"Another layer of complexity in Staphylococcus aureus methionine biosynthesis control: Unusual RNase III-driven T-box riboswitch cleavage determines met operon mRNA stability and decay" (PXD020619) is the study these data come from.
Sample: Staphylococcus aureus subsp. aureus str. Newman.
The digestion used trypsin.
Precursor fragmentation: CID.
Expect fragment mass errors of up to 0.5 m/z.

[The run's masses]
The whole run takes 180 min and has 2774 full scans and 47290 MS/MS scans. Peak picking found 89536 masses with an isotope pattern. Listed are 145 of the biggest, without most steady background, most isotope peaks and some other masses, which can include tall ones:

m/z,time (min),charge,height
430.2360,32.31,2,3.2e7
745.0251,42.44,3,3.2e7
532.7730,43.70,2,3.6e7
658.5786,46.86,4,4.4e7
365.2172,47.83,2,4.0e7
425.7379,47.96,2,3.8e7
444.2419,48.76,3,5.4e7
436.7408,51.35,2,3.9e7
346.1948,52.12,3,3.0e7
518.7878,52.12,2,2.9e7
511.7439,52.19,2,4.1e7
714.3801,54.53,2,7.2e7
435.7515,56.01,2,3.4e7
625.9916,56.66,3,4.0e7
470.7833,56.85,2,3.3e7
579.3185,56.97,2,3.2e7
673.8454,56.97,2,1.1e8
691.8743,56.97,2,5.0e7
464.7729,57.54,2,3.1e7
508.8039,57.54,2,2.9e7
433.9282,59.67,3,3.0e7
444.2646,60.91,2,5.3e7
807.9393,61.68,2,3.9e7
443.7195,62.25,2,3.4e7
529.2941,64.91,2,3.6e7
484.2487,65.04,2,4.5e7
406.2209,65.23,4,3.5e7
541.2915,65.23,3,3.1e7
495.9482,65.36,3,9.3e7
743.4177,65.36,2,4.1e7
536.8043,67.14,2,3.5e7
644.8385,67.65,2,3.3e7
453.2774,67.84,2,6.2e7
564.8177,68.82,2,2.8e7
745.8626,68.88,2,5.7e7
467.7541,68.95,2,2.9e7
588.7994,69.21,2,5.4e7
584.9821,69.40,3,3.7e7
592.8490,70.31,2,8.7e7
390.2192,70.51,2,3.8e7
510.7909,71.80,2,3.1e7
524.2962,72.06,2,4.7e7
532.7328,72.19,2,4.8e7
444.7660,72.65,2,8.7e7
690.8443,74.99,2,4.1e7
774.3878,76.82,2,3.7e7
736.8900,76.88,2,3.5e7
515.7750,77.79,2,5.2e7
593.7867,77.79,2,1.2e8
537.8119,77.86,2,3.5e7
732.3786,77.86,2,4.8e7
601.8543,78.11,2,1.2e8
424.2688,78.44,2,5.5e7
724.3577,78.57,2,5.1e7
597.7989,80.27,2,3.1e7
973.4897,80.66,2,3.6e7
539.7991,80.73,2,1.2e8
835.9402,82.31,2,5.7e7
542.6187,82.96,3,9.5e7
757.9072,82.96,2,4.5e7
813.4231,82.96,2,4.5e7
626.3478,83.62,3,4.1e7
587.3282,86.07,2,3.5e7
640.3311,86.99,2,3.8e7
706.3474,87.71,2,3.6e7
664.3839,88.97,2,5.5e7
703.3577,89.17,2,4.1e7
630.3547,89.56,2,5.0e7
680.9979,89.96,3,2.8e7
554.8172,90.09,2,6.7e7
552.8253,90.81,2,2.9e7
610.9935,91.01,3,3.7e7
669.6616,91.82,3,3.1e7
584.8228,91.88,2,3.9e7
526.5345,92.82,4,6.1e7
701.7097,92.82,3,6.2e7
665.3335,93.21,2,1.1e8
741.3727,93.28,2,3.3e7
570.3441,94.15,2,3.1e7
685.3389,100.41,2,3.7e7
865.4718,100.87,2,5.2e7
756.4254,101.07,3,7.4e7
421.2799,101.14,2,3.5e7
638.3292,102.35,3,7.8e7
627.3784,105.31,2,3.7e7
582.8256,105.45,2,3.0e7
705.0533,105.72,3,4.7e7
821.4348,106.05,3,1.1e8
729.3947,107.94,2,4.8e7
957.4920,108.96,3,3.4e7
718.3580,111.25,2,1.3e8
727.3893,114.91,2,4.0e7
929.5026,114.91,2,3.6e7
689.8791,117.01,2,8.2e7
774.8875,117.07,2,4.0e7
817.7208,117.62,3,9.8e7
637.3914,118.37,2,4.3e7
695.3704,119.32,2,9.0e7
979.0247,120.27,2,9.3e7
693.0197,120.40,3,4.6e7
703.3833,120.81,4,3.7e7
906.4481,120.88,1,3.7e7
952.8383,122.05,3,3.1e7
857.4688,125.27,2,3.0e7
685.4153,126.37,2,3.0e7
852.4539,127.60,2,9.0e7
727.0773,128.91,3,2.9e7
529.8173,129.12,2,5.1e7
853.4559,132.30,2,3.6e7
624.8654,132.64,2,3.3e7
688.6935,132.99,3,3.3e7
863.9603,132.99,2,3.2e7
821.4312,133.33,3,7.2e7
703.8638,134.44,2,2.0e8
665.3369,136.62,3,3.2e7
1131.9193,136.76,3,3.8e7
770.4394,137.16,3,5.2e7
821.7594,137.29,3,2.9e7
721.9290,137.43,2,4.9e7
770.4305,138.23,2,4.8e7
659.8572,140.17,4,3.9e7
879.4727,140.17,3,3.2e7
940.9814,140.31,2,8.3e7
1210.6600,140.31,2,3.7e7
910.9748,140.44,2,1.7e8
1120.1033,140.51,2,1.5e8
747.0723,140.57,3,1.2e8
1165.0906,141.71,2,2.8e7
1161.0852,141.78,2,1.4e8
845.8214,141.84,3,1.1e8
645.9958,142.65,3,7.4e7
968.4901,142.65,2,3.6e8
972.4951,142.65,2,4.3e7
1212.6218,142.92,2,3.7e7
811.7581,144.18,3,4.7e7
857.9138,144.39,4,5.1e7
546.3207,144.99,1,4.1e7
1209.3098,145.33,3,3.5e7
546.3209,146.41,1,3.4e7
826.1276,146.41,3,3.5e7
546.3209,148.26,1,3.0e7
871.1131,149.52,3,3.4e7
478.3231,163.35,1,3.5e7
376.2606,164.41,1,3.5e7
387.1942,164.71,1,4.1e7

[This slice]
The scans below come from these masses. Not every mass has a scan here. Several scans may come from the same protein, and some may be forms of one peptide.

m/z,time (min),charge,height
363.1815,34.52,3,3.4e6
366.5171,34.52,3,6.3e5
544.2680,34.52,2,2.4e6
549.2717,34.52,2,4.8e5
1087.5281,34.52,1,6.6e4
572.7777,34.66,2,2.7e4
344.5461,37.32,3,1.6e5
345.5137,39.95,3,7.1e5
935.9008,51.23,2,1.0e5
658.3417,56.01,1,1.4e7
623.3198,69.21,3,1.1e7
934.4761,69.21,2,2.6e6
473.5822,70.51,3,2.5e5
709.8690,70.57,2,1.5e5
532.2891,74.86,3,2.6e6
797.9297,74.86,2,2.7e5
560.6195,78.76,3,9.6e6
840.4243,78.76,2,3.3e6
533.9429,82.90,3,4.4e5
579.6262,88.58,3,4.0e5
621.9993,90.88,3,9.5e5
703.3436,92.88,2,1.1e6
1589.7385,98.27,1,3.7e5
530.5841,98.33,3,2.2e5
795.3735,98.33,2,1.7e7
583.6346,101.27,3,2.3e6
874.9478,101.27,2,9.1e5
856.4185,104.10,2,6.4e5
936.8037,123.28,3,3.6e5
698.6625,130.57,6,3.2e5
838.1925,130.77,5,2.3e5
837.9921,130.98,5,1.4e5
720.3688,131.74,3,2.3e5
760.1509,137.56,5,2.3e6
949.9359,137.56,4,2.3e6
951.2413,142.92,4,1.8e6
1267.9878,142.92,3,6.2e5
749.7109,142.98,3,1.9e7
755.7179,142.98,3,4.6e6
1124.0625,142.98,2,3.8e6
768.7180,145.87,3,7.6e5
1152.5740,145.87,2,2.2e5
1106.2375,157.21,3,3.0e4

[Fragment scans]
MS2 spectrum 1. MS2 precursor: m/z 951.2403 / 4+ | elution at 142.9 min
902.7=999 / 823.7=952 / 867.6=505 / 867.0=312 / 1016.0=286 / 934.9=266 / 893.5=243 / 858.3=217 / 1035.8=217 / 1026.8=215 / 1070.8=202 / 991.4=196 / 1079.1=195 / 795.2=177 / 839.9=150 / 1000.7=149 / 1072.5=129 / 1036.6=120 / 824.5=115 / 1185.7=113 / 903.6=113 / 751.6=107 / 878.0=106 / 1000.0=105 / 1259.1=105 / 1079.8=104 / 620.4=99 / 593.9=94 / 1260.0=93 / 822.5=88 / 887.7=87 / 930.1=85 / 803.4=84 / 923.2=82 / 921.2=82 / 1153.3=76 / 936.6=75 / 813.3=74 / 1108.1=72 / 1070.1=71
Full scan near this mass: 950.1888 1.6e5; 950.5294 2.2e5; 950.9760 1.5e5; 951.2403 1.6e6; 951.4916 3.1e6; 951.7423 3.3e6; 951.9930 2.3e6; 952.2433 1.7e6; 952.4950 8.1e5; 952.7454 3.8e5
Peptide call: KGAYTVYGSEETPEFLLLASGSEVSLAVEAAKDLEK - 90%
Protein: Transketolase (tkt, P66962)
Peaks accounted for: 751.6 -> y14^2 | 823.7 -> y16^2 | 867.0 -> y17^2 | 902.7 -> y18^2 | 1016.0 -> y20^2 | 1072.5 -> y21^2 | 1259.1 -> y24^2 | 620.4 -> b6 | 1185.7 -> b11 | 1000.0 -> b18^2 | 1035.8 -> b19^2 | 1079.1 -> b20^2 | 822.5 -> b8-H2O | 1026.8 -> b19-H2O^2 | 1070.1 -> b20-H2O^2

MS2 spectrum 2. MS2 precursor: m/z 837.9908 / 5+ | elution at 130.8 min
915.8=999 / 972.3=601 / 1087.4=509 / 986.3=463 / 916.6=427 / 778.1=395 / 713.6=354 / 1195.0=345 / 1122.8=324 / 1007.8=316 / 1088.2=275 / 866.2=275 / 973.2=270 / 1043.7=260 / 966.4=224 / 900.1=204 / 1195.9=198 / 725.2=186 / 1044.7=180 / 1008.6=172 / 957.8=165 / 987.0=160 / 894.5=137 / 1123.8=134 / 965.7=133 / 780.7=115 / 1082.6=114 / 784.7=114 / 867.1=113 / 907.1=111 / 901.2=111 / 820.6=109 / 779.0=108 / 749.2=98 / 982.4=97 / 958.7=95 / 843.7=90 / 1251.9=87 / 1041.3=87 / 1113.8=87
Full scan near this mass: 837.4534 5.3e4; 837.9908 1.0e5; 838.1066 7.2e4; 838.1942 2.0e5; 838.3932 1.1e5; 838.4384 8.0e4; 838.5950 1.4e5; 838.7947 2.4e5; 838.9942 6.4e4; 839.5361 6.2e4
Peptide call: FNKEGYNVVDHYTYVLASDGDLMEGISHEAASFAGHNK - 90%
Protein: Transketolase (tkt, P66962)
Peaks accounted for: 713.6 -> y14^2 | 778.1 -> y15^2 | 900.1 -> y17^2 | 986.3 -> y19^2 | 1043.7 -> y20^2 | 1087.4 -> y21^2 | 1122.8 -> y22^2 | 784.7 -> b13^2 | 866.2 -> b14^2 | 915.8 -> b15^2 | 972.3 -> b16^2 | 1195.0 -> b21^2 | 1007.8 -> y28^3 or b17^2

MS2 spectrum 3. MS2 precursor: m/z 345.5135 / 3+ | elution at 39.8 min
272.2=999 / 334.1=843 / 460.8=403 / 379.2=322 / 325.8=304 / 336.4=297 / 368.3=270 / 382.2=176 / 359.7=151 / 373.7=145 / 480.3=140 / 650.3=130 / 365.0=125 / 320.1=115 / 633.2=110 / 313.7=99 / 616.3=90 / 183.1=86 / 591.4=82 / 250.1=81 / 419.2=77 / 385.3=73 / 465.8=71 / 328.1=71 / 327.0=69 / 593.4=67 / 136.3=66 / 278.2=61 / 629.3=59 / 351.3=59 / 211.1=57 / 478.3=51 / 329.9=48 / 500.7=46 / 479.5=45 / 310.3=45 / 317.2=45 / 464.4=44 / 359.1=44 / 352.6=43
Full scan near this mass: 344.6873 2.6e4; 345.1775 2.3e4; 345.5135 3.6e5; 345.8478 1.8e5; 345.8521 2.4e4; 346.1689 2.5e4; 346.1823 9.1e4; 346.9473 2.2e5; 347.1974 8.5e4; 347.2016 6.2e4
Peptide call: NYKDELPR - 99%
Protein: Transketolase (tkt, P66962)
Peaks accounted for: 272.2 -> y2 | 385.3 -> y3 | 629.3 -> y5 | 379.2 -> y6^2 | 460.8 -> y7^2 | 278.2 -> b2 | 650.3 -> b5 | 325.8 -> b5^2 | 382.2 -> b6^2 | 368.3 -> y3-NH3 | 250.1 -> a2 | 373.7 -> b6-NH3^2 or b6-H2O^2

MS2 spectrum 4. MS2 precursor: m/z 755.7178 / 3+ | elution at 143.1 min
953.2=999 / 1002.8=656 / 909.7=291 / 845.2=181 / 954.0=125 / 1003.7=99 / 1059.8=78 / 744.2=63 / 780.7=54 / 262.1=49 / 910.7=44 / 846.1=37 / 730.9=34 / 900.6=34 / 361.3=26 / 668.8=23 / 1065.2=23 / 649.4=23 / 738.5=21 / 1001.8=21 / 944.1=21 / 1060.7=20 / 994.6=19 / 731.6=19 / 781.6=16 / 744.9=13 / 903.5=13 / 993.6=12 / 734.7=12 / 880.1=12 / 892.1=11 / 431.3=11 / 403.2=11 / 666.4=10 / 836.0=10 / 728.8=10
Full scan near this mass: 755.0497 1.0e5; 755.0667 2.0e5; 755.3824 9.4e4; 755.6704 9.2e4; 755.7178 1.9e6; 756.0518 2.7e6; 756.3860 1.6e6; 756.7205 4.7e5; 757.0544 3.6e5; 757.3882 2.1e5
Peptide call: FNVSEEVYEIFQNTMLK(+8.01)R(+10.01) - 99%
Protein: Transketolase (tkt, P66962)
Peaks accounted for: 730.9 -> y11^2 | 845.2 -> y13^2 | 909.7 -> y14^2 | 953.2 -> y15^2 | 1002.8 -> y16^2 | 668.8 -> y16^3 | 1059.8 -> y17^2 | 262.1 -> b2 | 361.3 -> b3 | 900.6 -> y14-H2O^2 | 944.1 -> y15-H2O^2

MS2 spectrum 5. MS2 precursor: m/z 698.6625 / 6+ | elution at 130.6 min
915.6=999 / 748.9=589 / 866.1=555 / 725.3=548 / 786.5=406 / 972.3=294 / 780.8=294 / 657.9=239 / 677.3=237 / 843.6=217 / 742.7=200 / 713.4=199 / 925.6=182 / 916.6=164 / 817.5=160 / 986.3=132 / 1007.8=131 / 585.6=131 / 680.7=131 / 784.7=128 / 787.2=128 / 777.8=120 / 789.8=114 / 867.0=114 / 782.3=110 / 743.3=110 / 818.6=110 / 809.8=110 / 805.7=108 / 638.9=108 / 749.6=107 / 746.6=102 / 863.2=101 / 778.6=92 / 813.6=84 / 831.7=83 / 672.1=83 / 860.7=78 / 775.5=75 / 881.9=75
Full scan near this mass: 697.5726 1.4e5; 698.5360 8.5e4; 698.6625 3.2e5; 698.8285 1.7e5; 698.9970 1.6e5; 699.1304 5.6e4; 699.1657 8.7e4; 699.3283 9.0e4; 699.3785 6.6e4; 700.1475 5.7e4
Peptide call: FNKEGYNVVDHYTYVLASDGDLMEGISHEAASFAGHNK picked at isotope +1 - 85%
Protein: Transketolase (tkt, P66962)
Peaks accounted for: 986.3 -> y19^2 | 725.3 -> y21^3 | 748.9 -> y22^3 | 786.5 -> y23^3 | 866.1 -> b14^2 | 915.6 -> b15^2 | 775.5 -> b13-H2O^2 | 1007.8 -> y28^3 or b17^2

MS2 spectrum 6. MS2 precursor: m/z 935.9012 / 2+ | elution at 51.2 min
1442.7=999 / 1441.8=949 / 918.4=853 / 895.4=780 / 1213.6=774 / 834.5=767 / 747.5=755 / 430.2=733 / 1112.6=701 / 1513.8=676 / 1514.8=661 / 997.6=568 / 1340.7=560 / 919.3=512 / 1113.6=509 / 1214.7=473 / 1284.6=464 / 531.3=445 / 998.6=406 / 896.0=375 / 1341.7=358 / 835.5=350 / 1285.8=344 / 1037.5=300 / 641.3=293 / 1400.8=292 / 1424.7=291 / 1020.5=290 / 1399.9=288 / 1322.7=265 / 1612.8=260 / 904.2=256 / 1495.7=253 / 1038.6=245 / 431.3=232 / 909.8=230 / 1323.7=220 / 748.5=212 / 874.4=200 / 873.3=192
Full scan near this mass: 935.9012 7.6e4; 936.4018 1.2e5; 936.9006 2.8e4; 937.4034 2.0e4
Peptide call: (+57.02)-SNVNDATDYSSETPEGK - 30%
Protein: Transketolase (tkt, P66962), if the peptide is right
Peaks accounted for: 430.2 -> y4 | 531.3 -> y5 | 747.5 -> y7 | 834.5 -> y8 | 997.6 -> y9 | 1112.6 -> y10 | 1213.6 -> y11 | 1284.6 -> y12 | 1513.8 -> y14 | 1612.8 -> y15 | 874.4 -> b8 | 1037.5 -> b9 | 1340.7 -> b12 | 1441.8 -> b13 | 1495.7 -> y14-H2O | 641.3 -> b6-NH3 | 1020.5 -> b9-NH3 | 1322.7 -> b12-H2O | 1424.7 -> b13-NH3 | 431.3 -> y4 M+1 | 748.5 -> y7 M+1 | 835.5 -> y8 M+1 | 998.6 -> y9 M+1 | 1038.6 -> b9 M+1 | 1113.6 -> y10 M+1 | 1214.7 -> y11 M+1 | 1285.8 -> y12 M+1 | 1341.7 -> b12 M+1 | 1442.7 -> b13 M+1 | 1514.8 -> y14 M+1

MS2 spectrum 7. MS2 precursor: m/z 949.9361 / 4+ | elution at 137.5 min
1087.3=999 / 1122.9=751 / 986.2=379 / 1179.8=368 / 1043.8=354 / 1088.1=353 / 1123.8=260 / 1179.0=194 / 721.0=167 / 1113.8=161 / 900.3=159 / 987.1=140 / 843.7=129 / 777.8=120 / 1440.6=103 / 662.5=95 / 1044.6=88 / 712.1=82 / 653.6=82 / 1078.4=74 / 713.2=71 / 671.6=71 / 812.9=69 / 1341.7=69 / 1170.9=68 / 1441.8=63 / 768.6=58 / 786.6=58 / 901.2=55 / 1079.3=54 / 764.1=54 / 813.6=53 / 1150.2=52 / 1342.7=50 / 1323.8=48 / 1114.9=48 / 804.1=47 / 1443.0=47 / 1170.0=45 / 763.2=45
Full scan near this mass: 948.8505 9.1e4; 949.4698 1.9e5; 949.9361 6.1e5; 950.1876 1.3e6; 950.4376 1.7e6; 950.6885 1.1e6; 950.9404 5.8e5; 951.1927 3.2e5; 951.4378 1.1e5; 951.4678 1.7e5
Compared with scan 2, this peptide measures about 389.20 Da lighter. Recurring here: scan 2's y17^2, y19^2, y20^2, y21^2 and y22^2. Moved by the same mass, divided by the ion's charge: that scan's b14^2 to 671.6 (b11^2 here), b15^2 to 721.0 (b12^2 here).
Peptide call: EGYNVVDHYTYVLASDGDLMEGISHEAASFAGHNK - 90%
Protein: Transketolase (tkt, P66962)
Peaks accounted for: 843.7 -> y16^2 | 900.3 -> y17^2 | 986.2 -> y19^2 | 1043.8 -> y20^2 | 1087.3 -> y21^2 | 1122.9 -> y22^2 | 1179.0 -> y23^2 | 786.6 -> y23^3 | 1150.2 -> y32^3 | 662.5 -> b6 | 1341.7 -> b11 | 671.6 -> b11^2 | 1440.6 -> b12 | 721.0 -> b12^2 | 1323.8 -> b11-H2O | 712.1 -> b12-H2O^2 | 777.8 -> b13^2 or y15^2 | 1342.7 -> b11 M+1 | 1441.8 -> b12 M+1

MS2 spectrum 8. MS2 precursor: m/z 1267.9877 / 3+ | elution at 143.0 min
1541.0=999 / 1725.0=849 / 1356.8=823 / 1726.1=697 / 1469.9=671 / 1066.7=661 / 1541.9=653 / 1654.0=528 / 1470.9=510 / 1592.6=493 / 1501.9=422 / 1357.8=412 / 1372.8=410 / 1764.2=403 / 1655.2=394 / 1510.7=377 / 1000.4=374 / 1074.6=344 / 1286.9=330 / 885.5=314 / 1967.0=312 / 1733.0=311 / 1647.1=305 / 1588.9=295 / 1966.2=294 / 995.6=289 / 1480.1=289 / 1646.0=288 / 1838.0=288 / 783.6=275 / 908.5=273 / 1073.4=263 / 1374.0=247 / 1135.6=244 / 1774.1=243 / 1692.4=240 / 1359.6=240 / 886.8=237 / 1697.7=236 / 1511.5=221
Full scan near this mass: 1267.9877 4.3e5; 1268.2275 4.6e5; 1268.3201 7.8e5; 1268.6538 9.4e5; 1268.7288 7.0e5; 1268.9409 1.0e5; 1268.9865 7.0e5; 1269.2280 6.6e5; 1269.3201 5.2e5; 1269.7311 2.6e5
Peptide call: KGAYTVYGSEETPEFLLLASGSEVSLAVEAAKDLEK - 90%
Protein: Transketolase (tkt, P66962)
Peaks accounted for: 1372.8 -> y13 | 1501.9 -> y14 | 1588.9 -> y15 | 1646.0 -> y16 | 1733.0 -> y17 | 1510.7 -> y29^2 | 783.6 -> b7 | 886.8 -> b16^2 | 1000.4 -> b18^2 | 1764.2 -> b34^2 | 1647.1 -> y16 M+1

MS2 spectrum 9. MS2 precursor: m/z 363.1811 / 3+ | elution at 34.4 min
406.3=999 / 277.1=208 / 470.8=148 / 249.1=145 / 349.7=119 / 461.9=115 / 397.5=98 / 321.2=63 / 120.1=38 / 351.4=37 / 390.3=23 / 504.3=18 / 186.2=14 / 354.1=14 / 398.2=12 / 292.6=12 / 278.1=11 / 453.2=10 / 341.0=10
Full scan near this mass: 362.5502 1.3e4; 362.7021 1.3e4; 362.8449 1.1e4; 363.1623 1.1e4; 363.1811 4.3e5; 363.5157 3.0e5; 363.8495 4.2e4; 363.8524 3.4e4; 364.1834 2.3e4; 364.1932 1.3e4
Peptide call: FELGHNGASR - 99%
Protein: Transketolase (tkt, P66962)
Peaks accounted for: 504.3 -> y5 | 321.2 -> y6^2 | 406.3 -> y8^2 | 470.8 -> y9^2 | 277.1 -> b2 | 397.5 -> y8-H2O^2 | 461.9 -> y9-H2O^2 | 249.1 -> a2 | 349.7 -> y7^2 or b6^2

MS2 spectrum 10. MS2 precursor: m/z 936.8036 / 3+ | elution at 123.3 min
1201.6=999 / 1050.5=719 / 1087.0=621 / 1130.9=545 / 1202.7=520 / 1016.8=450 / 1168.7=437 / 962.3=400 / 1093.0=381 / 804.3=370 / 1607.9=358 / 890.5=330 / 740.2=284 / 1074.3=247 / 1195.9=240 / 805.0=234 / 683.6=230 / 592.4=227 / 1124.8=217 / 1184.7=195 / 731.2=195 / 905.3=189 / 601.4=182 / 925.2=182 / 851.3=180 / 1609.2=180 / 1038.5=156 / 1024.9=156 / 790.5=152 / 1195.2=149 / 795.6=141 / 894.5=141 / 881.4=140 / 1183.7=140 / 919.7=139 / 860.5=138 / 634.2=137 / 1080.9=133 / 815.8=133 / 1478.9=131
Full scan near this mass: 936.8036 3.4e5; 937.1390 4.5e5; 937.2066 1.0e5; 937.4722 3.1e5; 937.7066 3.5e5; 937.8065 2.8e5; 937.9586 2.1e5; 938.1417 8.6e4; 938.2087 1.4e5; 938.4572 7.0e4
Peptide call: VIDDIFKNYEQIEPTIEVENGNTK - 90%
Protein: Uncharacterized protein (NWMN_0905, A0A0H3KC02)
Peaks accounted for: 890.5 -> y8 | 1201.6 -> y11 | 601.4 -> y11^2 | 851.3 -> y15^2 | 683.6 -> b11^2 | 1478.9 -> b12 | 740.2 -> b12^2 | 1607.9 -> b13 | 804.3 -> b13^2 | 1024.9 -> b17^2 | 1074.3 -> b18^2 | 1195.9 -> b20^2 | 1184.7 -> y11-NH3 | 795.6 -> b13-H2O^2 | 894.5 -> b15-H2O^2 | 1183.7 -> y20^2 or y11-H2O | 1202.7 -> y11 M+1

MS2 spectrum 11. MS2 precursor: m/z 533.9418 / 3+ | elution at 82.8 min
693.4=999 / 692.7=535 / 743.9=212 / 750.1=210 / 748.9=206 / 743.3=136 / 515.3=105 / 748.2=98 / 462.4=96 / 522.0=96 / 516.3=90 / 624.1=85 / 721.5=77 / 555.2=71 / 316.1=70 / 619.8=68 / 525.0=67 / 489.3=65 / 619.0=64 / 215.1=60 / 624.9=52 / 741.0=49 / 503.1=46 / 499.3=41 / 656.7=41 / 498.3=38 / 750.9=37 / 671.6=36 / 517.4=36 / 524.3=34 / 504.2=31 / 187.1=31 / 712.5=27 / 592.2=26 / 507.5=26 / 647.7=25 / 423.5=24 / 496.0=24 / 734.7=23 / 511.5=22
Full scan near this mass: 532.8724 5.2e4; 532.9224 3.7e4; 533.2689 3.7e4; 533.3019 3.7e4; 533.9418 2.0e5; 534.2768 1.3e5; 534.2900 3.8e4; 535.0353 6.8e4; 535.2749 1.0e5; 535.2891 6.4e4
Peptide call: LTFENYGLDPEK(+8.01)R(+10.01) - 55%
Protein: Transketolase (tkt, P66962), if the peptide is right
Peaks accounted for: 498.3 -> y8^2 | 619.8 -> y10^2 | 693.4 -> y11^2 | 743.9 -> y12^2 | 215.1 -> b2 | 187.1 -> a2

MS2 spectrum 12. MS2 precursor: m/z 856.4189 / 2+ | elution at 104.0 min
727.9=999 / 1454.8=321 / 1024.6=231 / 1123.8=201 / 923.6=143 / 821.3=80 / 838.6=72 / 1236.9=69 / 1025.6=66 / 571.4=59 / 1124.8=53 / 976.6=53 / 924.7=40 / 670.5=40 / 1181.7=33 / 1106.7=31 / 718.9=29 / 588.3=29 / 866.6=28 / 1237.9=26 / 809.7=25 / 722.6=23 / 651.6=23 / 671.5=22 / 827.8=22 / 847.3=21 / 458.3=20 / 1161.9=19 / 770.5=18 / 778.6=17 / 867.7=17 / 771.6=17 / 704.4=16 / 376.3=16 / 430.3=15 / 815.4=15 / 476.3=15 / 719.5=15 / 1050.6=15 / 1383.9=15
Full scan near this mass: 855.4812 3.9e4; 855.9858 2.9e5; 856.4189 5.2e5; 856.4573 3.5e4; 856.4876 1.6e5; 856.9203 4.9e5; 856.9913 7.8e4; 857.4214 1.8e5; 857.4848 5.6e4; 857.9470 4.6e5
Peptide call: (+57.02)-TVPSFFGGSADLAGSNK - 35%
Protein: Transketolase (tkt, P66962), if the peptide is right
Peaks accounted for: 976.6 -> y11 | 1454.8 -> y15 | 727.9 -> y15^2 | 1236.9 -> b12 | 458.3 -> y5-H2O | 670.5 -> y14-H2O^2 | 1123.8 -> y12 or b11 | 1237.9 -> b12 M+1

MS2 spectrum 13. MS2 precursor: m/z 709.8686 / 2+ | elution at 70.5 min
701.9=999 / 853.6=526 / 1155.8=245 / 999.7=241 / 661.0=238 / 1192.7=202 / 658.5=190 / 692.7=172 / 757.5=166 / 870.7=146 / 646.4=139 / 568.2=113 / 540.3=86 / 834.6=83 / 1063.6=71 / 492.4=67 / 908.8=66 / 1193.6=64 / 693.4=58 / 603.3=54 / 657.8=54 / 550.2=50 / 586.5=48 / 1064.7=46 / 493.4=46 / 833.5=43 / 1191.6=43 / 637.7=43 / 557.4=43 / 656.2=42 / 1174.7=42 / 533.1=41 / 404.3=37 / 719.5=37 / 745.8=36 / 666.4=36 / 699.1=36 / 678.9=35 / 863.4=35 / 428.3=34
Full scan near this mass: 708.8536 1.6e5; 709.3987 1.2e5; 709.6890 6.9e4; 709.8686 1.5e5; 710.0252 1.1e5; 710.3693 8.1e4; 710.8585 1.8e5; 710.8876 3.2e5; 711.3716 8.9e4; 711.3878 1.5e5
Peptide call: VKENDDLISVMR - 90%
Protein: DNA topoisomerase 4 subunit A (parC, Q93KF4)
Peaks accounted for: 492.4 -> y4 | 833.5 -> y7 | 1191.6 -> y10 | 1174.7 -> y10-NH3 | 568.2 -> b5-H2O

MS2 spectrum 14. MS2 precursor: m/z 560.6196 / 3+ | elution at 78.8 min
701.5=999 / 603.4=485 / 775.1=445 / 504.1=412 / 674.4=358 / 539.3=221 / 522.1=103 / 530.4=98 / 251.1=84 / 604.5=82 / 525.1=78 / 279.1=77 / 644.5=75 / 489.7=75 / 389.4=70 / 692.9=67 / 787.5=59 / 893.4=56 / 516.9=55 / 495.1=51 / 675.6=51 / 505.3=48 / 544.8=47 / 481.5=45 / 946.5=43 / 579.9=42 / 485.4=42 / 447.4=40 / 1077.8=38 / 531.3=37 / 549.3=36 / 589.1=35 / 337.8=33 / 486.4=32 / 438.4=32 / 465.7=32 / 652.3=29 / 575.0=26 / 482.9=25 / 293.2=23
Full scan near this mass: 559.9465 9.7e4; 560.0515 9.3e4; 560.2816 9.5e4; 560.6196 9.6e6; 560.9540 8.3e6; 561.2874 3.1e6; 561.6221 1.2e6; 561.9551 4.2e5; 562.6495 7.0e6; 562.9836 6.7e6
Peptide call: MFNEKDQLAVDTLR - 99%
Protein: Transketolase (tkt, P66962)
Peaks accounted for: 389.4 -> y3 | 603.4 -> y5 | 674.4 -> y6 | 337.8 -> y6^2 | 787.5 -> y7 | 644.5 -> y11^2 | 701.5 -> y12^2 | 775.1 -> y13^2 | 279.1 -> b2 | 522.1 -> b4 | 893.4 -> b7 | 447.4 -> b7^2 | 539.3 -> b9^2 | 530.4 -> b9-H2O^2 | 251.1 -> a2 | 604.5 -> y5 M+1 | 675.6 -> y6 M+1

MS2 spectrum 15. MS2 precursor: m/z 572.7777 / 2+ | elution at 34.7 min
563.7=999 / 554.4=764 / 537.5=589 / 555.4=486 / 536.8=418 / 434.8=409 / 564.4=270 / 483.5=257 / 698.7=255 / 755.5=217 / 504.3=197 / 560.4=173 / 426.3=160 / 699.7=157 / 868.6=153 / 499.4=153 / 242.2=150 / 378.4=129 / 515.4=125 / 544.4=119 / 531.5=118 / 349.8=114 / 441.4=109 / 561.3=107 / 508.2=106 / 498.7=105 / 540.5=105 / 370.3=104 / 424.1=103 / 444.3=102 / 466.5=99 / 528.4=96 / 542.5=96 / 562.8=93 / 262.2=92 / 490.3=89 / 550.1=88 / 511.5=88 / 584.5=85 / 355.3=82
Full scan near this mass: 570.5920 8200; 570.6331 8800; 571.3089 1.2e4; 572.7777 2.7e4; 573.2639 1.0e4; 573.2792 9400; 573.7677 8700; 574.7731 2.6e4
Relative to scan 9, the neutral mass is about 57.02 Da heavier. Shared peaks include scan 9's y5. Moved by the same mass, divided by the ion's charge: scan 9's y6^2 to 349.8, y8^2 to 434.8, y9^2 to 499.4.
Peptide call: FELGH(+57.02)NGASR - 60%
Protein: Transketolase (tkt, P66962), if the peptide is right
Peaks accounted for: 262.2 -> y2 | 504.3 -> y5 | 349.8 -> y6^2 | 868.6 -> y8 | 434.8 -> y8^2 | 499.4 -> y9^2 | 378.4 -> y7^2 or b6^2 | 755.5 -> y7 or b6 | 563.7 -> precursor-H2O^2

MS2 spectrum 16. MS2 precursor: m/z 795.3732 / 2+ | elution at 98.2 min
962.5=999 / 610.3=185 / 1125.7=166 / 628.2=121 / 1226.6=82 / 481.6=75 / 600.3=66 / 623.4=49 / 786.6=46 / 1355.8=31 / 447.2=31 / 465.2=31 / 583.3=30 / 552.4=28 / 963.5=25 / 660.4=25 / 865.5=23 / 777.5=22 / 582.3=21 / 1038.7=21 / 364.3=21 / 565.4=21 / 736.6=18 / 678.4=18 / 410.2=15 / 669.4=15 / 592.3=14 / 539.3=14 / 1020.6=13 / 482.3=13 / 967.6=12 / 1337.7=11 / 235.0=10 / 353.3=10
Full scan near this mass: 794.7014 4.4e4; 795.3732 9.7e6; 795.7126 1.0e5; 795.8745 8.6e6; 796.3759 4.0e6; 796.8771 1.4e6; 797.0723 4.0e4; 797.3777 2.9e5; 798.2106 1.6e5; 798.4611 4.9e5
Peptide call: YAETYPELAEEFK - 99%
Protein: Transketolase (tkt, P66962)
Peaks accounted for: 552.4 -> y4 | 623.4 -> y5 | 865.5 -> y7 | 962.5 -> y8 | 1125.7 -> y9 | 1226.6 -> y10 | 1355.8 -> y11 | 364.3 -> b3 | 465.2 -> b4 | 628.2 -> b5 | 967.6 -> b8 | 1038.7 -> b9 | 1337.7 -> y11-H2O | 447.2 -> b4-H2O | 610.3 -> b5-H2O | 1020.6 -> b9-H2O | 600.3 -> a5 | 786.6 -> precursor-H2O^2 | 963.5 -> y8 M+1

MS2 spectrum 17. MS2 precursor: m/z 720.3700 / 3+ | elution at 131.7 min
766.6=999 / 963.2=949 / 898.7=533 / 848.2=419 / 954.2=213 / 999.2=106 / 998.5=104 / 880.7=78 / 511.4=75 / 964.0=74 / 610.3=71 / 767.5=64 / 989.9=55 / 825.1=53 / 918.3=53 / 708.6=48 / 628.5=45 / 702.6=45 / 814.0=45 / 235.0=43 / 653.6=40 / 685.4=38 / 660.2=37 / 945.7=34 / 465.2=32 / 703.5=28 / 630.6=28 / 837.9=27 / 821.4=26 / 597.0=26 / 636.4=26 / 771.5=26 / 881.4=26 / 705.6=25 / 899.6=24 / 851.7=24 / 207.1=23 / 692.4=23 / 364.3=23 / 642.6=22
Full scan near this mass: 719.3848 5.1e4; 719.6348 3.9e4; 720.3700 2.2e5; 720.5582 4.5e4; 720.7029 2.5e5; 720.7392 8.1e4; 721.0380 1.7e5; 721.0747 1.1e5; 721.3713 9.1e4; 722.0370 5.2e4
Relative to scan 16, this peptide measures about 569.36 Da heavier. Recurring here: scan 16's b3, b4 and b5.
Peptide call: YAETYPELAEEFKLAISGK - 90%
Protein: Transketolase (tkt, P66962)
Peaks accounted for: 597.0 -> y11^2 | 653.6 -> y12^2 | 766.6 -> y14^2 | 848.2 -> y15^2 | 898.7 -> y16^2 | 963.2 -> y17^2 | 235.0 -> b2 | 364.3 -> b3 | 465.2 -> b4 | 628.5 -> b5 | 954.2 -> y17-H2O^2 | 610.3 -> b5-H2O | 207.1 -> a2

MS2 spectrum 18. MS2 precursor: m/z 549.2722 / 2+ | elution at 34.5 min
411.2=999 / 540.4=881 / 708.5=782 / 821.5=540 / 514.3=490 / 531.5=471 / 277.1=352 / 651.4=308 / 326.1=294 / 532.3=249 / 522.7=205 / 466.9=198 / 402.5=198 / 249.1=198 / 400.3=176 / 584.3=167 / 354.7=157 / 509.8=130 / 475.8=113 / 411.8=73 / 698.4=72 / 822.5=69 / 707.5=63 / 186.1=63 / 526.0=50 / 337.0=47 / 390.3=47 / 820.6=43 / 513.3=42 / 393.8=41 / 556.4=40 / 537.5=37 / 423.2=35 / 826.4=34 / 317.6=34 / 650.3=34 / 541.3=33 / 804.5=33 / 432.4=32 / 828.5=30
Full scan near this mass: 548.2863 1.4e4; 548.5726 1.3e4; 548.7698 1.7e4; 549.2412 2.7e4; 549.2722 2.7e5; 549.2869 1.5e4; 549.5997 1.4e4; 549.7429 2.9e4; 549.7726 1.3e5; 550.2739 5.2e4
Relative to scan 9, the neutral mass is about 10.01 Da heavier. The peaks in common include scan 9's b2. Shifted by that mass, divided by the ion's charge: that scan's y5 to 514.3, y8^2 to 411.2, y9^2 to 475.8.
Peptide call: FELGHNGASR(+10.01) - 99%
Protein: Transketolase (tkt, P66962)
Peaks accounted for: 400.3 -> y4 | 514.3 -> y5 | 651.4 -> y6 | 708.5 -> y7 | 354.7 -> y7^2 | 821.5 -> y8 | 411.2 -> y8^2 | 475.8 -> y9^2 | 277.1 -> b2 | 390.3 -> b3 | 584.3 -> b5 | 698.4 -> b6 | 826.4 -> b8 | 804.5 -> y8-NH3 | 402.5 -> y8-H2O^2 | 466.9 -> y9-H2O^2 | 556.4 -> a5 | 326.1 -> y6^2 or y3-NH3 | 540.4 -> precursor-H2O^2 | 822.5 -> y8 M+1

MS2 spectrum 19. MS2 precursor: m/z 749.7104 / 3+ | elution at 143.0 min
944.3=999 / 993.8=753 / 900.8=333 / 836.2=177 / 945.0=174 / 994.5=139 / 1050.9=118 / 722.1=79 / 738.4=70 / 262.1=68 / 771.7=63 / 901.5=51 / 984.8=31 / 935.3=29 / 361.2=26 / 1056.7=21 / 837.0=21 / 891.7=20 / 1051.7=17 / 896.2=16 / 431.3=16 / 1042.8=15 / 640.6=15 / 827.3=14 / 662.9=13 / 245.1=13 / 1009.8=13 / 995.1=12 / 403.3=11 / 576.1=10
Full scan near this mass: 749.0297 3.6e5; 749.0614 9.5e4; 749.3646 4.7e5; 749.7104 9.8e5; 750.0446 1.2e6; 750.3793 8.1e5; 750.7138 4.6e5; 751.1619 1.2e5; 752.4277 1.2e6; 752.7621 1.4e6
Against scan 4, the neutral mass is about 18.02 Da lighter. Shared peaks include scan 4's b2 and b3. Moved by the same mass, divided by the ion's charge: that scan's y11^2 to 722.1, y13^2 to 836.2, y14^2 to 900.8, y15^2 to 944.3, y16^2 to 993.8.
Peptide call: FNVSEEVYEIFQNTMLKR - 99%
Protein: Transketolase (tkt, P66962)
Peaks accounted for: 722.1 -> y11^2 | 771.7 -> y12^2 | 836.2 -> y13^2 | 900.8 -> y14^2 | 944.3 -> y15^2 | 993.8 -> y16^2 | 1050.9 -> y17^2 | 262.1 -> b2 | 361.2 -> b3

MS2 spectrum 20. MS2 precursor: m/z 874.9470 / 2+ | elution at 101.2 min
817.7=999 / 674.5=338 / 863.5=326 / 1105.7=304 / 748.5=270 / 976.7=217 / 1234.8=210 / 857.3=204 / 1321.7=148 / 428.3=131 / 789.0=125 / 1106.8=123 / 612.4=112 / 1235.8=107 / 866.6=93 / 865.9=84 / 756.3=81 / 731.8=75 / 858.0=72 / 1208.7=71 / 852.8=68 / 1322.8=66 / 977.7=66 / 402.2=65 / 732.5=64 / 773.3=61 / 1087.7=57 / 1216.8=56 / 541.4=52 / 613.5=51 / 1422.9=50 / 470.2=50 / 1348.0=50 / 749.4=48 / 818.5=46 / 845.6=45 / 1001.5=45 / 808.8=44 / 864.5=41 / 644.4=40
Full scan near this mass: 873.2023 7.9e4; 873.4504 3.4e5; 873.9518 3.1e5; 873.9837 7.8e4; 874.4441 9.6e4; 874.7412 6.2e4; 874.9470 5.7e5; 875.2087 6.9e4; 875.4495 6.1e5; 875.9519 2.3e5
Peptide call: DGNDLEEIDK(+8.01)AITTAK(+8.01) - 99%
Protein: Transketolase (tkt, P66962)
Peaks accounted for: 428.3 -> y4 | 541.4 -> y5 | 612.4 -> y6 | 748.5 -> y7 | 863.5 -> y8 | 976.7 -> y9 | 1105.7 -> y10 | 1234.8 -> y11 | 674.5 -> y12^2 | 789.0 -> y14^2 | 817.7 -> y15^2 | 402.2 -> b4 | 644.4 -> b6 | 773.3 -> b7 | 1001.5 -> b9 | 1208.7 -> b11 | 1321.7 -> b12 | 845.6 -> y8-H2O | 1087.7 -> y10-H2O | 1216.8 -> y11-H2O | 756.3 -> b7-NH3 | 865.9 -> precursor-H2O^2 | 613.5 -> y6 M+1 | 749.4 -> y7 M+1 | 864.5 -> y8 M+1 | 977.7 -> y9 M+1 | 1106.8 -> y10 M+1 | 1235.8 -> y11 M+1 | 1322.8 -> b12 M+1

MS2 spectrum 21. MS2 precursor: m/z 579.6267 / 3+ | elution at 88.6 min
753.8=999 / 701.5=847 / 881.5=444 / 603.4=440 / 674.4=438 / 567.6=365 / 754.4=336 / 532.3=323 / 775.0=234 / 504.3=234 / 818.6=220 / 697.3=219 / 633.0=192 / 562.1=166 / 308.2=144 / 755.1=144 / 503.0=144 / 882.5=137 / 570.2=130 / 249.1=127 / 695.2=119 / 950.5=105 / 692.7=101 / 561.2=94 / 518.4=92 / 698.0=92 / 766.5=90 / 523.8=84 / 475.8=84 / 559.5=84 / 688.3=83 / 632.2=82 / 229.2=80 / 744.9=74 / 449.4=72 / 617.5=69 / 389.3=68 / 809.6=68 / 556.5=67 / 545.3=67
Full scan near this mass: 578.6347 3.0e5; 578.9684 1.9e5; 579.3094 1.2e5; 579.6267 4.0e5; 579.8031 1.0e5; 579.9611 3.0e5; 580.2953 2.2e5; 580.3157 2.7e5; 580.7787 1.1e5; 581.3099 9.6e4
Against scan 14, the neutral mass is about 57.02 Da heavier. The peaks in common include that scan's y3, y5, y6, y12^2 and y13^2. Shifted by that mass, divided by the ion's charge: scan 14's b7 to 950.5, b7^2 to 475.8, b9^2 to 567.6.
Peptide call: (+57.02)-MFNEKDQLAVDTLR - 75%; alternatively M(+57.02)FNEKDQLAVDTLR - 10%
Protein: Transketolase (tkt, P66962)
Peaks accounted for, assuming the first: 389.3 -> y3 | 504.3 -> y4 | 603.4 -> y5 | 674.4 -> y6 | 701.5 -> y12^2 | 775.0 -> y13^2 | 950.5 -> b7 | 475.8 -> b7^2 | 532.3 -> b8^2 | 567.6 -> b9^2 | 617.5 -> b10^2 | 449.4 -> y8-H2O^2 | 692.7 -> y12-H2O^2 | 561.2 -> b4-H2O | 308.2 -> a2

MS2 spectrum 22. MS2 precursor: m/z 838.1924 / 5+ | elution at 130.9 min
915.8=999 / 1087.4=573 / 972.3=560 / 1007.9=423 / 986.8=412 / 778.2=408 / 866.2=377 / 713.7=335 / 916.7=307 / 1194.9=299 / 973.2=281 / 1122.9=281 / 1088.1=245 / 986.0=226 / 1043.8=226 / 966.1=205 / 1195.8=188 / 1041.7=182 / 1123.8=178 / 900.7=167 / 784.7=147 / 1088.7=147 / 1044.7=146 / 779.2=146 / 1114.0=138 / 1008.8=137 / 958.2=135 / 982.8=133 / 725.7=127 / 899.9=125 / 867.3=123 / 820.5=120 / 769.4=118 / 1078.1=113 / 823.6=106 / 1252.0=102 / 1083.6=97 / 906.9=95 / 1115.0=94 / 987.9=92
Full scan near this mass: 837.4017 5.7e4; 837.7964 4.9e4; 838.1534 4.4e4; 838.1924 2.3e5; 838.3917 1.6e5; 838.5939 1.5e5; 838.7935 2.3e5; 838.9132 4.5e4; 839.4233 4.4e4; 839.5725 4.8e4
Peptide call: FNKEGYNVVDHYTYVLASDGDLMEGISHEAASFAGHNK picked at isotope +1 - 55%; alternatively FN(+0.98)KEGYNVVDHYTYVLASDGDLMEGISHEAASFAGHNK - 20%; alternatively FNKEGYN(+0.98)VVDHYTYVLASDGDLMEGISHEAASFAGHNK - 15%
Protein: Transketolase (tkt, P66962)
Peaks accounted for, assuming the first: 778.2 -> y15^2 | 986.0 -> y19^2 | 1043.8 -> y20^2 | 1087.4 -> y21^2 | 1122.9 -> y22^2 | 866.2 -> b14^2 | 915.8 -> b15^2 | 972.3 -> b16^2 | 1007.9 -> b17^2 or y28^3

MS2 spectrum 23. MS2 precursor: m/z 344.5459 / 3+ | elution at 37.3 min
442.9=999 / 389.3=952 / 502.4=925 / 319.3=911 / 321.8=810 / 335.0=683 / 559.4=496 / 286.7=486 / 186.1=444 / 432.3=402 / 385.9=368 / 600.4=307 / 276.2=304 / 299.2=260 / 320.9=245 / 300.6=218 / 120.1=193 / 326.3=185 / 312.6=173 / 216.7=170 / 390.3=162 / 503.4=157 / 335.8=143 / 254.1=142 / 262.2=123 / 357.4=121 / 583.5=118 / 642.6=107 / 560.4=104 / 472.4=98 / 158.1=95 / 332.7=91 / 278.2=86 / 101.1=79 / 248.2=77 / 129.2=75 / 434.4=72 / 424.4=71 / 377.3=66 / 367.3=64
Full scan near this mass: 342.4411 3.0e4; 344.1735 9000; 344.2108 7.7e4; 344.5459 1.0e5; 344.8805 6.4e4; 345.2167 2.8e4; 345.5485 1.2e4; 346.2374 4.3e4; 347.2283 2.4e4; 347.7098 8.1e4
Peptide call: FNKPLIATK - 99%
Protein: DNA topoisomerase 4 subunit A (parC, Q93KF4)
Peaks accounted for: 248.2 -> y2 | 319.3 -> y3 | 432.3 -> y4 | 216.7 -> y4^2 | 642.6 -> y6 | 321.8 -> y6^2 | 385.9 -> y7^2 | 442.9 -> y8^2 | 262.2 -> b2 | 600.4 -> b5 | 300.6 -> b5^2 | 357.4 -> b6^2 | 129.2 -> y1-H2O | 120.1 -> F immonium

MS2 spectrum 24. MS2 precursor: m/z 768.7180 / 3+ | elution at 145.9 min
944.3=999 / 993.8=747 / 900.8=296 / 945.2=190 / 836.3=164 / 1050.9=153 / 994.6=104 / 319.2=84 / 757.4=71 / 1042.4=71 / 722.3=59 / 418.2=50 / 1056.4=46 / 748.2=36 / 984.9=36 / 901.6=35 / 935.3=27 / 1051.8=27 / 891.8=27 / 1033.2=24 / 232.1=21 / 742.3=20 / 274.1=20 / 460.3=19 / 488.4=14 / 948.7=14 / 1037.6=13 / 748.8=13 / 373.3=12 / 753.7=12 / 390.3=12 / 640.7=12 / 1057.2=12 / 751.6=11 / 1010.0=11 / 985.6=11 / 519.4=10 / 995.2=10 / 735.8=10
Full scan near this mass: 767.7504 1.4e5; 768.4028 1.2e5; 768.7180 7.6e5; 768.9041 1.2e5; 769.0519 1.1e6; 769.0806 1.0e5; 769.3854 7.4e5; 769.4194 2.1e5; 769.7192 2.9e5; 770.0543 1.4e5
Relative to scan 19, this peptide measures about 57.02 Da heavier. Recurring here: scan 19's y11^2, y13^2, y14^2, y15^2, y16^2 and y17^2. Moved by the same mass: scan 19's b2 to 319.2, b3 to 418.2.
Peptide call: (+57.02)-FNVSEEVYEIFQNTMLKR - 85%
Protein: Transketolase (tkt, P66962)
Peaks accounted for: 722.3 -> y11^2 | 836.3 -> y13^2 | 900.8 -> y14^2 | 944.3 -> y15^2 | 993.8 -> y16^2 | 1050.9 -> y17^2 | 319.2 -> b2 | 418.2 -> b3

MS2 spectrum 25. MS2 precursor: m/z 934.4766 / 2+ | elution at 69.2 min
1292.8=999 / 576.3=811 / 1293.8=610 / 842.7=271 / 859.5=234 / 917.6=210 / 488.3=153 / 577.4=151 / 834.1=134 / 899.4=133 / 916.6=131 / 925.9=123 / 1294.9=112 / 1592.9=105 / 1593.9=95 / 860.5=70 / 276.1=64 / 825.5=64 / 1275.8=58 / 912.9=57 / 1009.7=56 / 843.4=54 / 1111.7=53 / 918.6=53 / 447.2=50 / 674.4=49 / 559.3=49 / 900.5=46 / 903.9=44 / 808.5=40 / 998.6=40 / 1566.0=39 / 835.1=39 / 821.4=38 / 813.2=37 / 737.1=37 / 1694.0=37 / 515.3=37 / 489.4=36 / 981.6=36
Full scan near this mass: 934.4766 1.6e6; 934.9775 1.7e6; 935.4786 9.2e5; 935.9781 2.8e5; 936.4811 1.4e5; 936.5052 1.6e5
Peptide call: AIPNMNVIRPADGNETR - 90%
Protein: Transketolase (tkt, P66962)
Peaks accounted for: 276.1 -> y2 | 576.3 -> y5 | 859.5 -> y8 | 737.1 -> y13^2 | 842.7 -> y15^2 | 899.4 -> y16^2 | 1009.7 -> b9 | 1292.8 -> b12 | 1592.9 -> b15 | 1694.0 -> b16 | 559.3 -> y5-NH3 | 674.4 -> y6-NH3 | 998.6 -> y9-NH3 | 1111.7 -> y10-NH3 | 1275.8 -> b12-NH3 | 825.5 -> a8 | 981.6 -> a9 | 577.4 -> y5 M+1 | 860.5 -> y8 M+1 | 1293.8 -> b12 M+1 | 1593.9 -> b15 M+1

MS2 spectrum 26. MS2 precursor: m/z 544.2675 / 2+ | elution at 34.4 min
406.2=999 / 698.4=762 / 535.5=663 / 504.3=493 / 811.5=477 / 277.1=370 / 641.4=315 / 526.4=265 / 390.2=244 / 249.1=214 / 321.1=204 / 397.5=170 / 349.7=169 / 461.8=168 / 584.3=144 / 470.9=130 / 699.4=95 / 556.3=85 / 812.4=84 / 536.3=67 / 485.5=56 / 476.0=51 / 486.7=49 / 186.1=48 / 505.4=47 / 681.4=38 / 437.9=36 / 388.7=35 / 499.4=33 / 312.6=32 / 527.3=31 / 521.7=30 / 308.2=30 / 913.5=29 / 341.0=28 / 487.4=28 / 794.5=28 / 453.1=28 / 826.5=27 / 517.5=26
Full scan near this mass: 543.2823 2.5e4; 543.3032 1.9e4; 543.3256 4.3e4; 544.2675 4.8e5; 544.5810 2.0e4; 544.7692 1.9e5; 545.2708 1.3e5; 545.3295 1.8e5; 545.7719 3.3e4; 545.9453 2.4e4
The same neutral mass as scan 9, in a different charge state and at about the same time. Shared peaks include scan 9's b2, y5, y6^2, y8^2 and y9^2.
Peptide call: FELGHNGASR - 99%
Protein: Transketolase (tkt, P66962)
Peaks accounted for: 504.3 -> y5 | 641.4 -> y6 | 321.1 -> y6^2 | 698.4 -> y7 | 811.5 -> y8 | 406.2 -> y8^2 | 470.9 -> y9^2 | 277.1 -> b2 | 584.3 -> b5 | 826.5 -> b8 | 913.5 -> b9 | 397.5 -> y8-H2O^2 | 461.8 -> y9-H2O^2 | 249.1 -> a2 | 556.3 -> a5 | 349.7 -> y7^2 or b6^2 | 390.2 -> y4 or b3 | 535.5 -> precursor-H2O^2 | 505.4 -> y5 M+1 | 699.4 -> y7 M+1 | 812.4 -> y8 M+1

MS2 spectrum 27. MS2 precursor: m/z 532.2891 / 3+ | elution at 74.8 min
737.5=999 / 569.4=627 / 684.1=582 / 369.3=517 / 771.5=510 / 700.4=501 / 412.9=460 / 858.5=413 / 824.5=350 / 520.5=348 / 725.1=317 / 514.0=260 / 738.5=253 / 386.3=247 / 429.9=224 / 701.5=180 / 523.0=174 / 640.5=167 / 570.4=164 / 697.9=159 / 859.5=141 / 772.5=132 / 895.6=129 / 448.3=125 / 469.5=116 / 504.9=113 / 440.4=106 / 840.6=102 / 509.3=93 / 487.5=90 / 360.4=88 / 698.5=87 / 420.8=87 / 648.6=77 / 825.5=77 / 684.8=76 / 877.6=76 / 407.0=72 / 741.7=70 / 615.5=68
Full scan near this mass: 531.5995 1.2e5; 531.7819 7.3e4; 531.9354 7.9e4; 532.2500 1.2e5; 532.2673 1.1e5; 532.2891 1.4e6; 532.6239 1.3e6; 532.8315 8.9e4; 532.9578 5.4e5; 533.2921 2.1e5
Peptide call: RVAIEMASPLGWHK - 99%
Protein: Transketolase (tkt, P66962)
Peaks accounted for: 640.5 -> y5 | 737.5 -> y6 | 369.3 -> y6^2 | 824.5 -> y7 | 412.9 -> y7^2 | 895.6 -> y8 | 448.3 -> y8^2 | 514.0 -> y9^2 | 440.4 -> b4 | 569.4 -> b5 | 700.4 -> b6 | 771.5 -> b7 | 386.3 -> b7^2 | 858.5 -> b8 | 429.9 -> b8^2 | 725.1 -> b13^2 | 509.3 -> y4-H2O | 877.6 -> y8-H2O | 504.9 -> y9-H2O^2 | 420.8 -> b8-H2O^2 | 469.5 -> b9-H2O^2 | 570.4 -> b5 M+1 | 701.5 -> b6 M+1 | 738.5 -> y6 M+1 | 772.5 -> b7 M+1 | 825.5 -> y7 M+1 | 859.5 -> b8 M+1

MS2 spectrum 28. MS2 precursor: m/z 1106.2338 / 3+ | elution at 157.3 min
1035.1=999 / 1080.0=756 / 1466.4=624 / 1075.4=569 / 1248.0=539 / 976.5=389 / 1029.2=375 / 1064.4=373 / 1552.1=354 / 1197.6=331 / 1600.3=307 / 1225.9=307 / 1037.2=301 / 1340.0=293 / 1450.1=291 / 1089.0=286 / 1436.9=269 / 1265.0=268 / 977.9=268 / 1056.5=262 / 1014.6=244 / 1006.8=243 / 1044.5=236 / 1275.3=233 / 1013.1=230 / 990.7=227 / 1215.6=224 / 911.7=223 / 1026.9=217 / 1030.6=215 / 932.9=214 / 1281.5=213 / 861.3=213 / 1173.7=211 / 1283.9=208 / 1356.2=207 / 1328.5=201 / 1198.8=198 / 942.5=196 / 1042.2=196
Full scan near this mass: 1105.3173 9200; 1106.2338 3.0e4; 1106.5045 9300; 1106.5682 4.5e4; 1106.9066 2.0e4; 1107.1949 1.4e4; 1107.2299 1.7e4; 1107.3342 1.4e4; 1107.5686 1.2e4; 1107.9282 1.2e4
Peptide call: KGAYTVYGSEETPEFLLLASGSEVSLAVEAAK - 60%
Protein: Transketolase (tkt, P66962), if the peptide is right
Peaks accounted for: 1056.5 -> b10 | 1215.6 -> b23^2 | 1265.0 -> b24^2 | 1450.1 -> b28^2 | 1356.2 -> b26-H2O^2

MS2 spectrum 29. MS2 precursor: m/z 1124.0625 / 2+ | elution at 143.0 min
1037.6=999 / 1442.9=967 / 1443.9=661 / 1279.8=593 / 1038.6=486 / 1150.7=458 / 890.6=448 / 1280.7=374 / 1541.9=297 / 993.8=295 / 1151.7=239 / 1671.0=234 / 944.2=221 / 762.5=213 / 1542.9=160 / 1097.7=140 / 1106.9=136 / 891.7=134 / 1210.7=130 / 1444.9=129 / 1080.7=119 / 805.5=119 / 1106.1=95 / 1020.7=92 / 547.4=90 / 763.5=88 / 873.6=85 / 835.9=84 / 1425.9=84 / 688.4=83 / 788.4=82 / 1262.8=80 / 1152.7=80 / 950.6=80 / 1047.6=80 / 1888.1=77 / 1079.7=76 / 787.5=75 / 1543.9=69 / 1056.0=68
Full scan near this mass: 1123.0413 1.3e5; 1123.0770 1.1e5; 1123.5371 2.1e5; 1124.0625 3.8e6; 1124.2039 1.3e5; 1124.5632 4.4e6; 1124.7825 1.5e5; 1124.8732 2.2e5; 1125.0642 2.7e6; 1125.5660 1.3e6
Same neutral mass as scan 19, at another charge and at about the same time. The peaks in common include that scan's y13^2, y15^2 and y16^2.
Peptide call: FNVSEEVYEIFQNTMLKR - 99%
Protein: Transketolase (tkt, P66962)
Peaks accounted for: 547.4 -> y4 | 762.5 -> y6 | 890.6 -> y7 | 1037.6 -> y8 | 1150.7 -> y9 | 1279.8 -> y10 | 1442.9 -> y11 | 1541.9 -> y12 | 1671.0 -> y13 | 835.9 -> y13^2 | 944.2 -> y15^2 | 993.8 -> y16^2 | 805.5 -> b7 | 1097.7 -> b9 | 1210.7 -> b10 | 873.6 -> y7-NH3 | 1020.7 -> y8-NH3 | 1262.8 -> y10-NH3 | 688.4 -> b6-H2O | 787.5 -> b7-H2O | 788.4 -> b7-NH3 | 950.6 -> b8-H2O | 1079.7 -> b9-H2O | 1080.7 -> b9-NH3 | 763.5 -> y6 M+1 | 891.7 -> y7 M+1 | 1038.6 -> y8 M+1 | 1151.7 -> y9 M+1 | 1280.7 -> y10 M+1 | 1443.9 -> y11 M+1 | 1542.9 -> y12 M+1

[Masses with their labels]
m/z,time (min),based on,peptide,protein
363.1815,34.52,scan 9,FELGHNGASR,tkt
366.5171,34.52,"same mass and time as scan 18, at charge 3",FELGHNGASR(+10.01),tkt
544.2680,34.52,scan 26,FELGHNGASR,tkt
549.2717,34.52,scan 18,FELGHNGASR(+10.01),tkt
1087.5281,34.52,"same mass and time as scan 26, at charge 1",FELGHNGASR,tkt
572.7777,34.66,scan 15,FELGH(+57.02)NGASR (uncertain),"tkt, if the peptide is right"
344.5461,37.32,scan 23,FNKPLIATK,parC
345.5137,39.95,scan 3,NYKDELPR,tkt
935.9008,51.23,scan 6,(+57.02)-SNVNDATDYSSETPEGK (only a guess),"tkt, if the peptide is right"
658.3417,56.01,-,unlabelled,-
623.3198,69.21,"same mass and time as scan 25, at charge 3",AIPNMNVIRPADGNETR,tkt
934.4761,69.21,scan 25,AIPNMNVIRPADGNETR,tkt
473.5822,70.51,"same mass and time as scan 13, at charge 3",VKENDDLISVMR,parC
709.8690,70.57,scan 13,VKENDDLISVMR,parC
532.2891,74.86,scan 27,RVAIEMASPLGWHK,tkt
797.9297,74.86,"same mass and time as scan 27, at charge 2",RVAIEMASPLGWHK,tkt
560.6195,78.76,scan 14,MFNEKDQLAVDTLR,tkt
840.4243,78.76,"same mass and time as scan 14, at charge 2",MFNEKDQLAVDTLR,tkt
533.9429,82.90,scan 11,LTFENYGLDPEK(+8.01)R(+10.01) (uncertain),"tkt, if the peptide is right"
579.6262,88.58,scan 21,(+57.02)-MFNEKDQLAVDTLR (site uncertain),tkt
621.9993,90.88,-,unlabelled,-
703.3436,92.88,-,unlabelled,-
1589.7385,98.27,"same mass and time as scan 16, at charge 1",YAETYPELAEEFK,tkt
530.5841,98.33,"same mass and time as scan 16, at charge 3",YAETYPELAEEFK,tkt
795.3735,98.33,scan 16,YAETYPELAEEFK,tkt
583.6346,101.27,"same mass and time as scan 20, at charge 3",DGNDLEEIDK(+8.01)AITTAK(+8.01),tkt
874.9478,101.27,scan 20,DGNDLEEIDK(+8.01)AITTAK(+8.01),tkt
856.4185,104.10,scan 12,(+57.02)-TVPSFFGGSADLAGSNK (only a guess),"tkt, if the peptide is right"
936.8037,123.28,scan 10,VIDDIFKNYEQIEPTIEVENGNTK,Uncharacterized protein (A0A0H3KC02)
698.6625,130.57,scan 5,FNKEGYNVVDHYTYVLASDGDLMEGISHEAASFAGHNK picked at isotope +1,tkt
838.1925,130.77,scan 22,FNKEGYNVVDHYTYVLASDGDLMEGISHEAASFAGHNK picked at isotope +1 (uncertain),tkt
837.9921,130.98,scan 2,FNKEGYNVVDHYTYVLASDGDLMEGISHEAASFAGHNK,tkt
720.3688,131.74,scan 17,YAETYPELAEEFKLAISGK,tkt
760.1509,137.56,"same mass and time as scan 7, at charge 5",EGYNVVDHYTYVLASDGDLMEGISHEAASFAGHNK,tkt
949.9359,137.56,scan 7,EGYNVVDHYTYVLASDGDLMEGISHEAASFAGHNK,tkt
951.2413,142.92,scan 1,KGAYTVYGSEETPEFLLLASGSEVSLAVEAAKDLEK,tkt
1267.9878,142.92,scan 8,KGAYTVYGSEETPEFLLLASGSEVSLAVEAAKDLEK,tkt
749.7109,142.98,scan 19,FNVSEEVYEIFQNTMLKR,tkt
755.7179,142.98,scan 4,FNVSEEVYEIFQNTMLK(+8.01)R(+10.01),tkt
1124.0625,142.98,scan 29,FNVSEEVYEIFQNTMLKR,tkt
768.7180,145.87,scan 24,(+57.02)-FNVSEEVYEIFQNTMLKR,tkt
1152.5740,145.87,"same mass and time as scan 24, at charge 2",(+57.02)-FNVSEEVYEIFQNTMLKR,tkt
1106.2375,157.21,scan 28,KGAYTVYGSEETPEFLLLASGSEVSLAVEAAK (uncertain),"tkt, if the peptide is right"

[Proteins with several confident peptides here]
- Scans 1, 2, 3, 4, 5, 7, 8, 9, 14, 16, 17, 18, 19, 20, 21, 22, 24, 25, 26, 27 and 29: 12 peptides of Transketolase (tkt, P66962). These scans cover residues 1-14, 138-175, 218-233, 285-302, 317-335, 339-356, 483-499, 538-573 and 608-621 of its 662 residues. Scans 6, 11, 12, 15 and 28 may belong here too.
- Scans 13 and 23: 2 peptides of DNA topoisomerase 4 subunit A (parC, Q93KF4). These scans cover residues 627-647 of its 800 residues.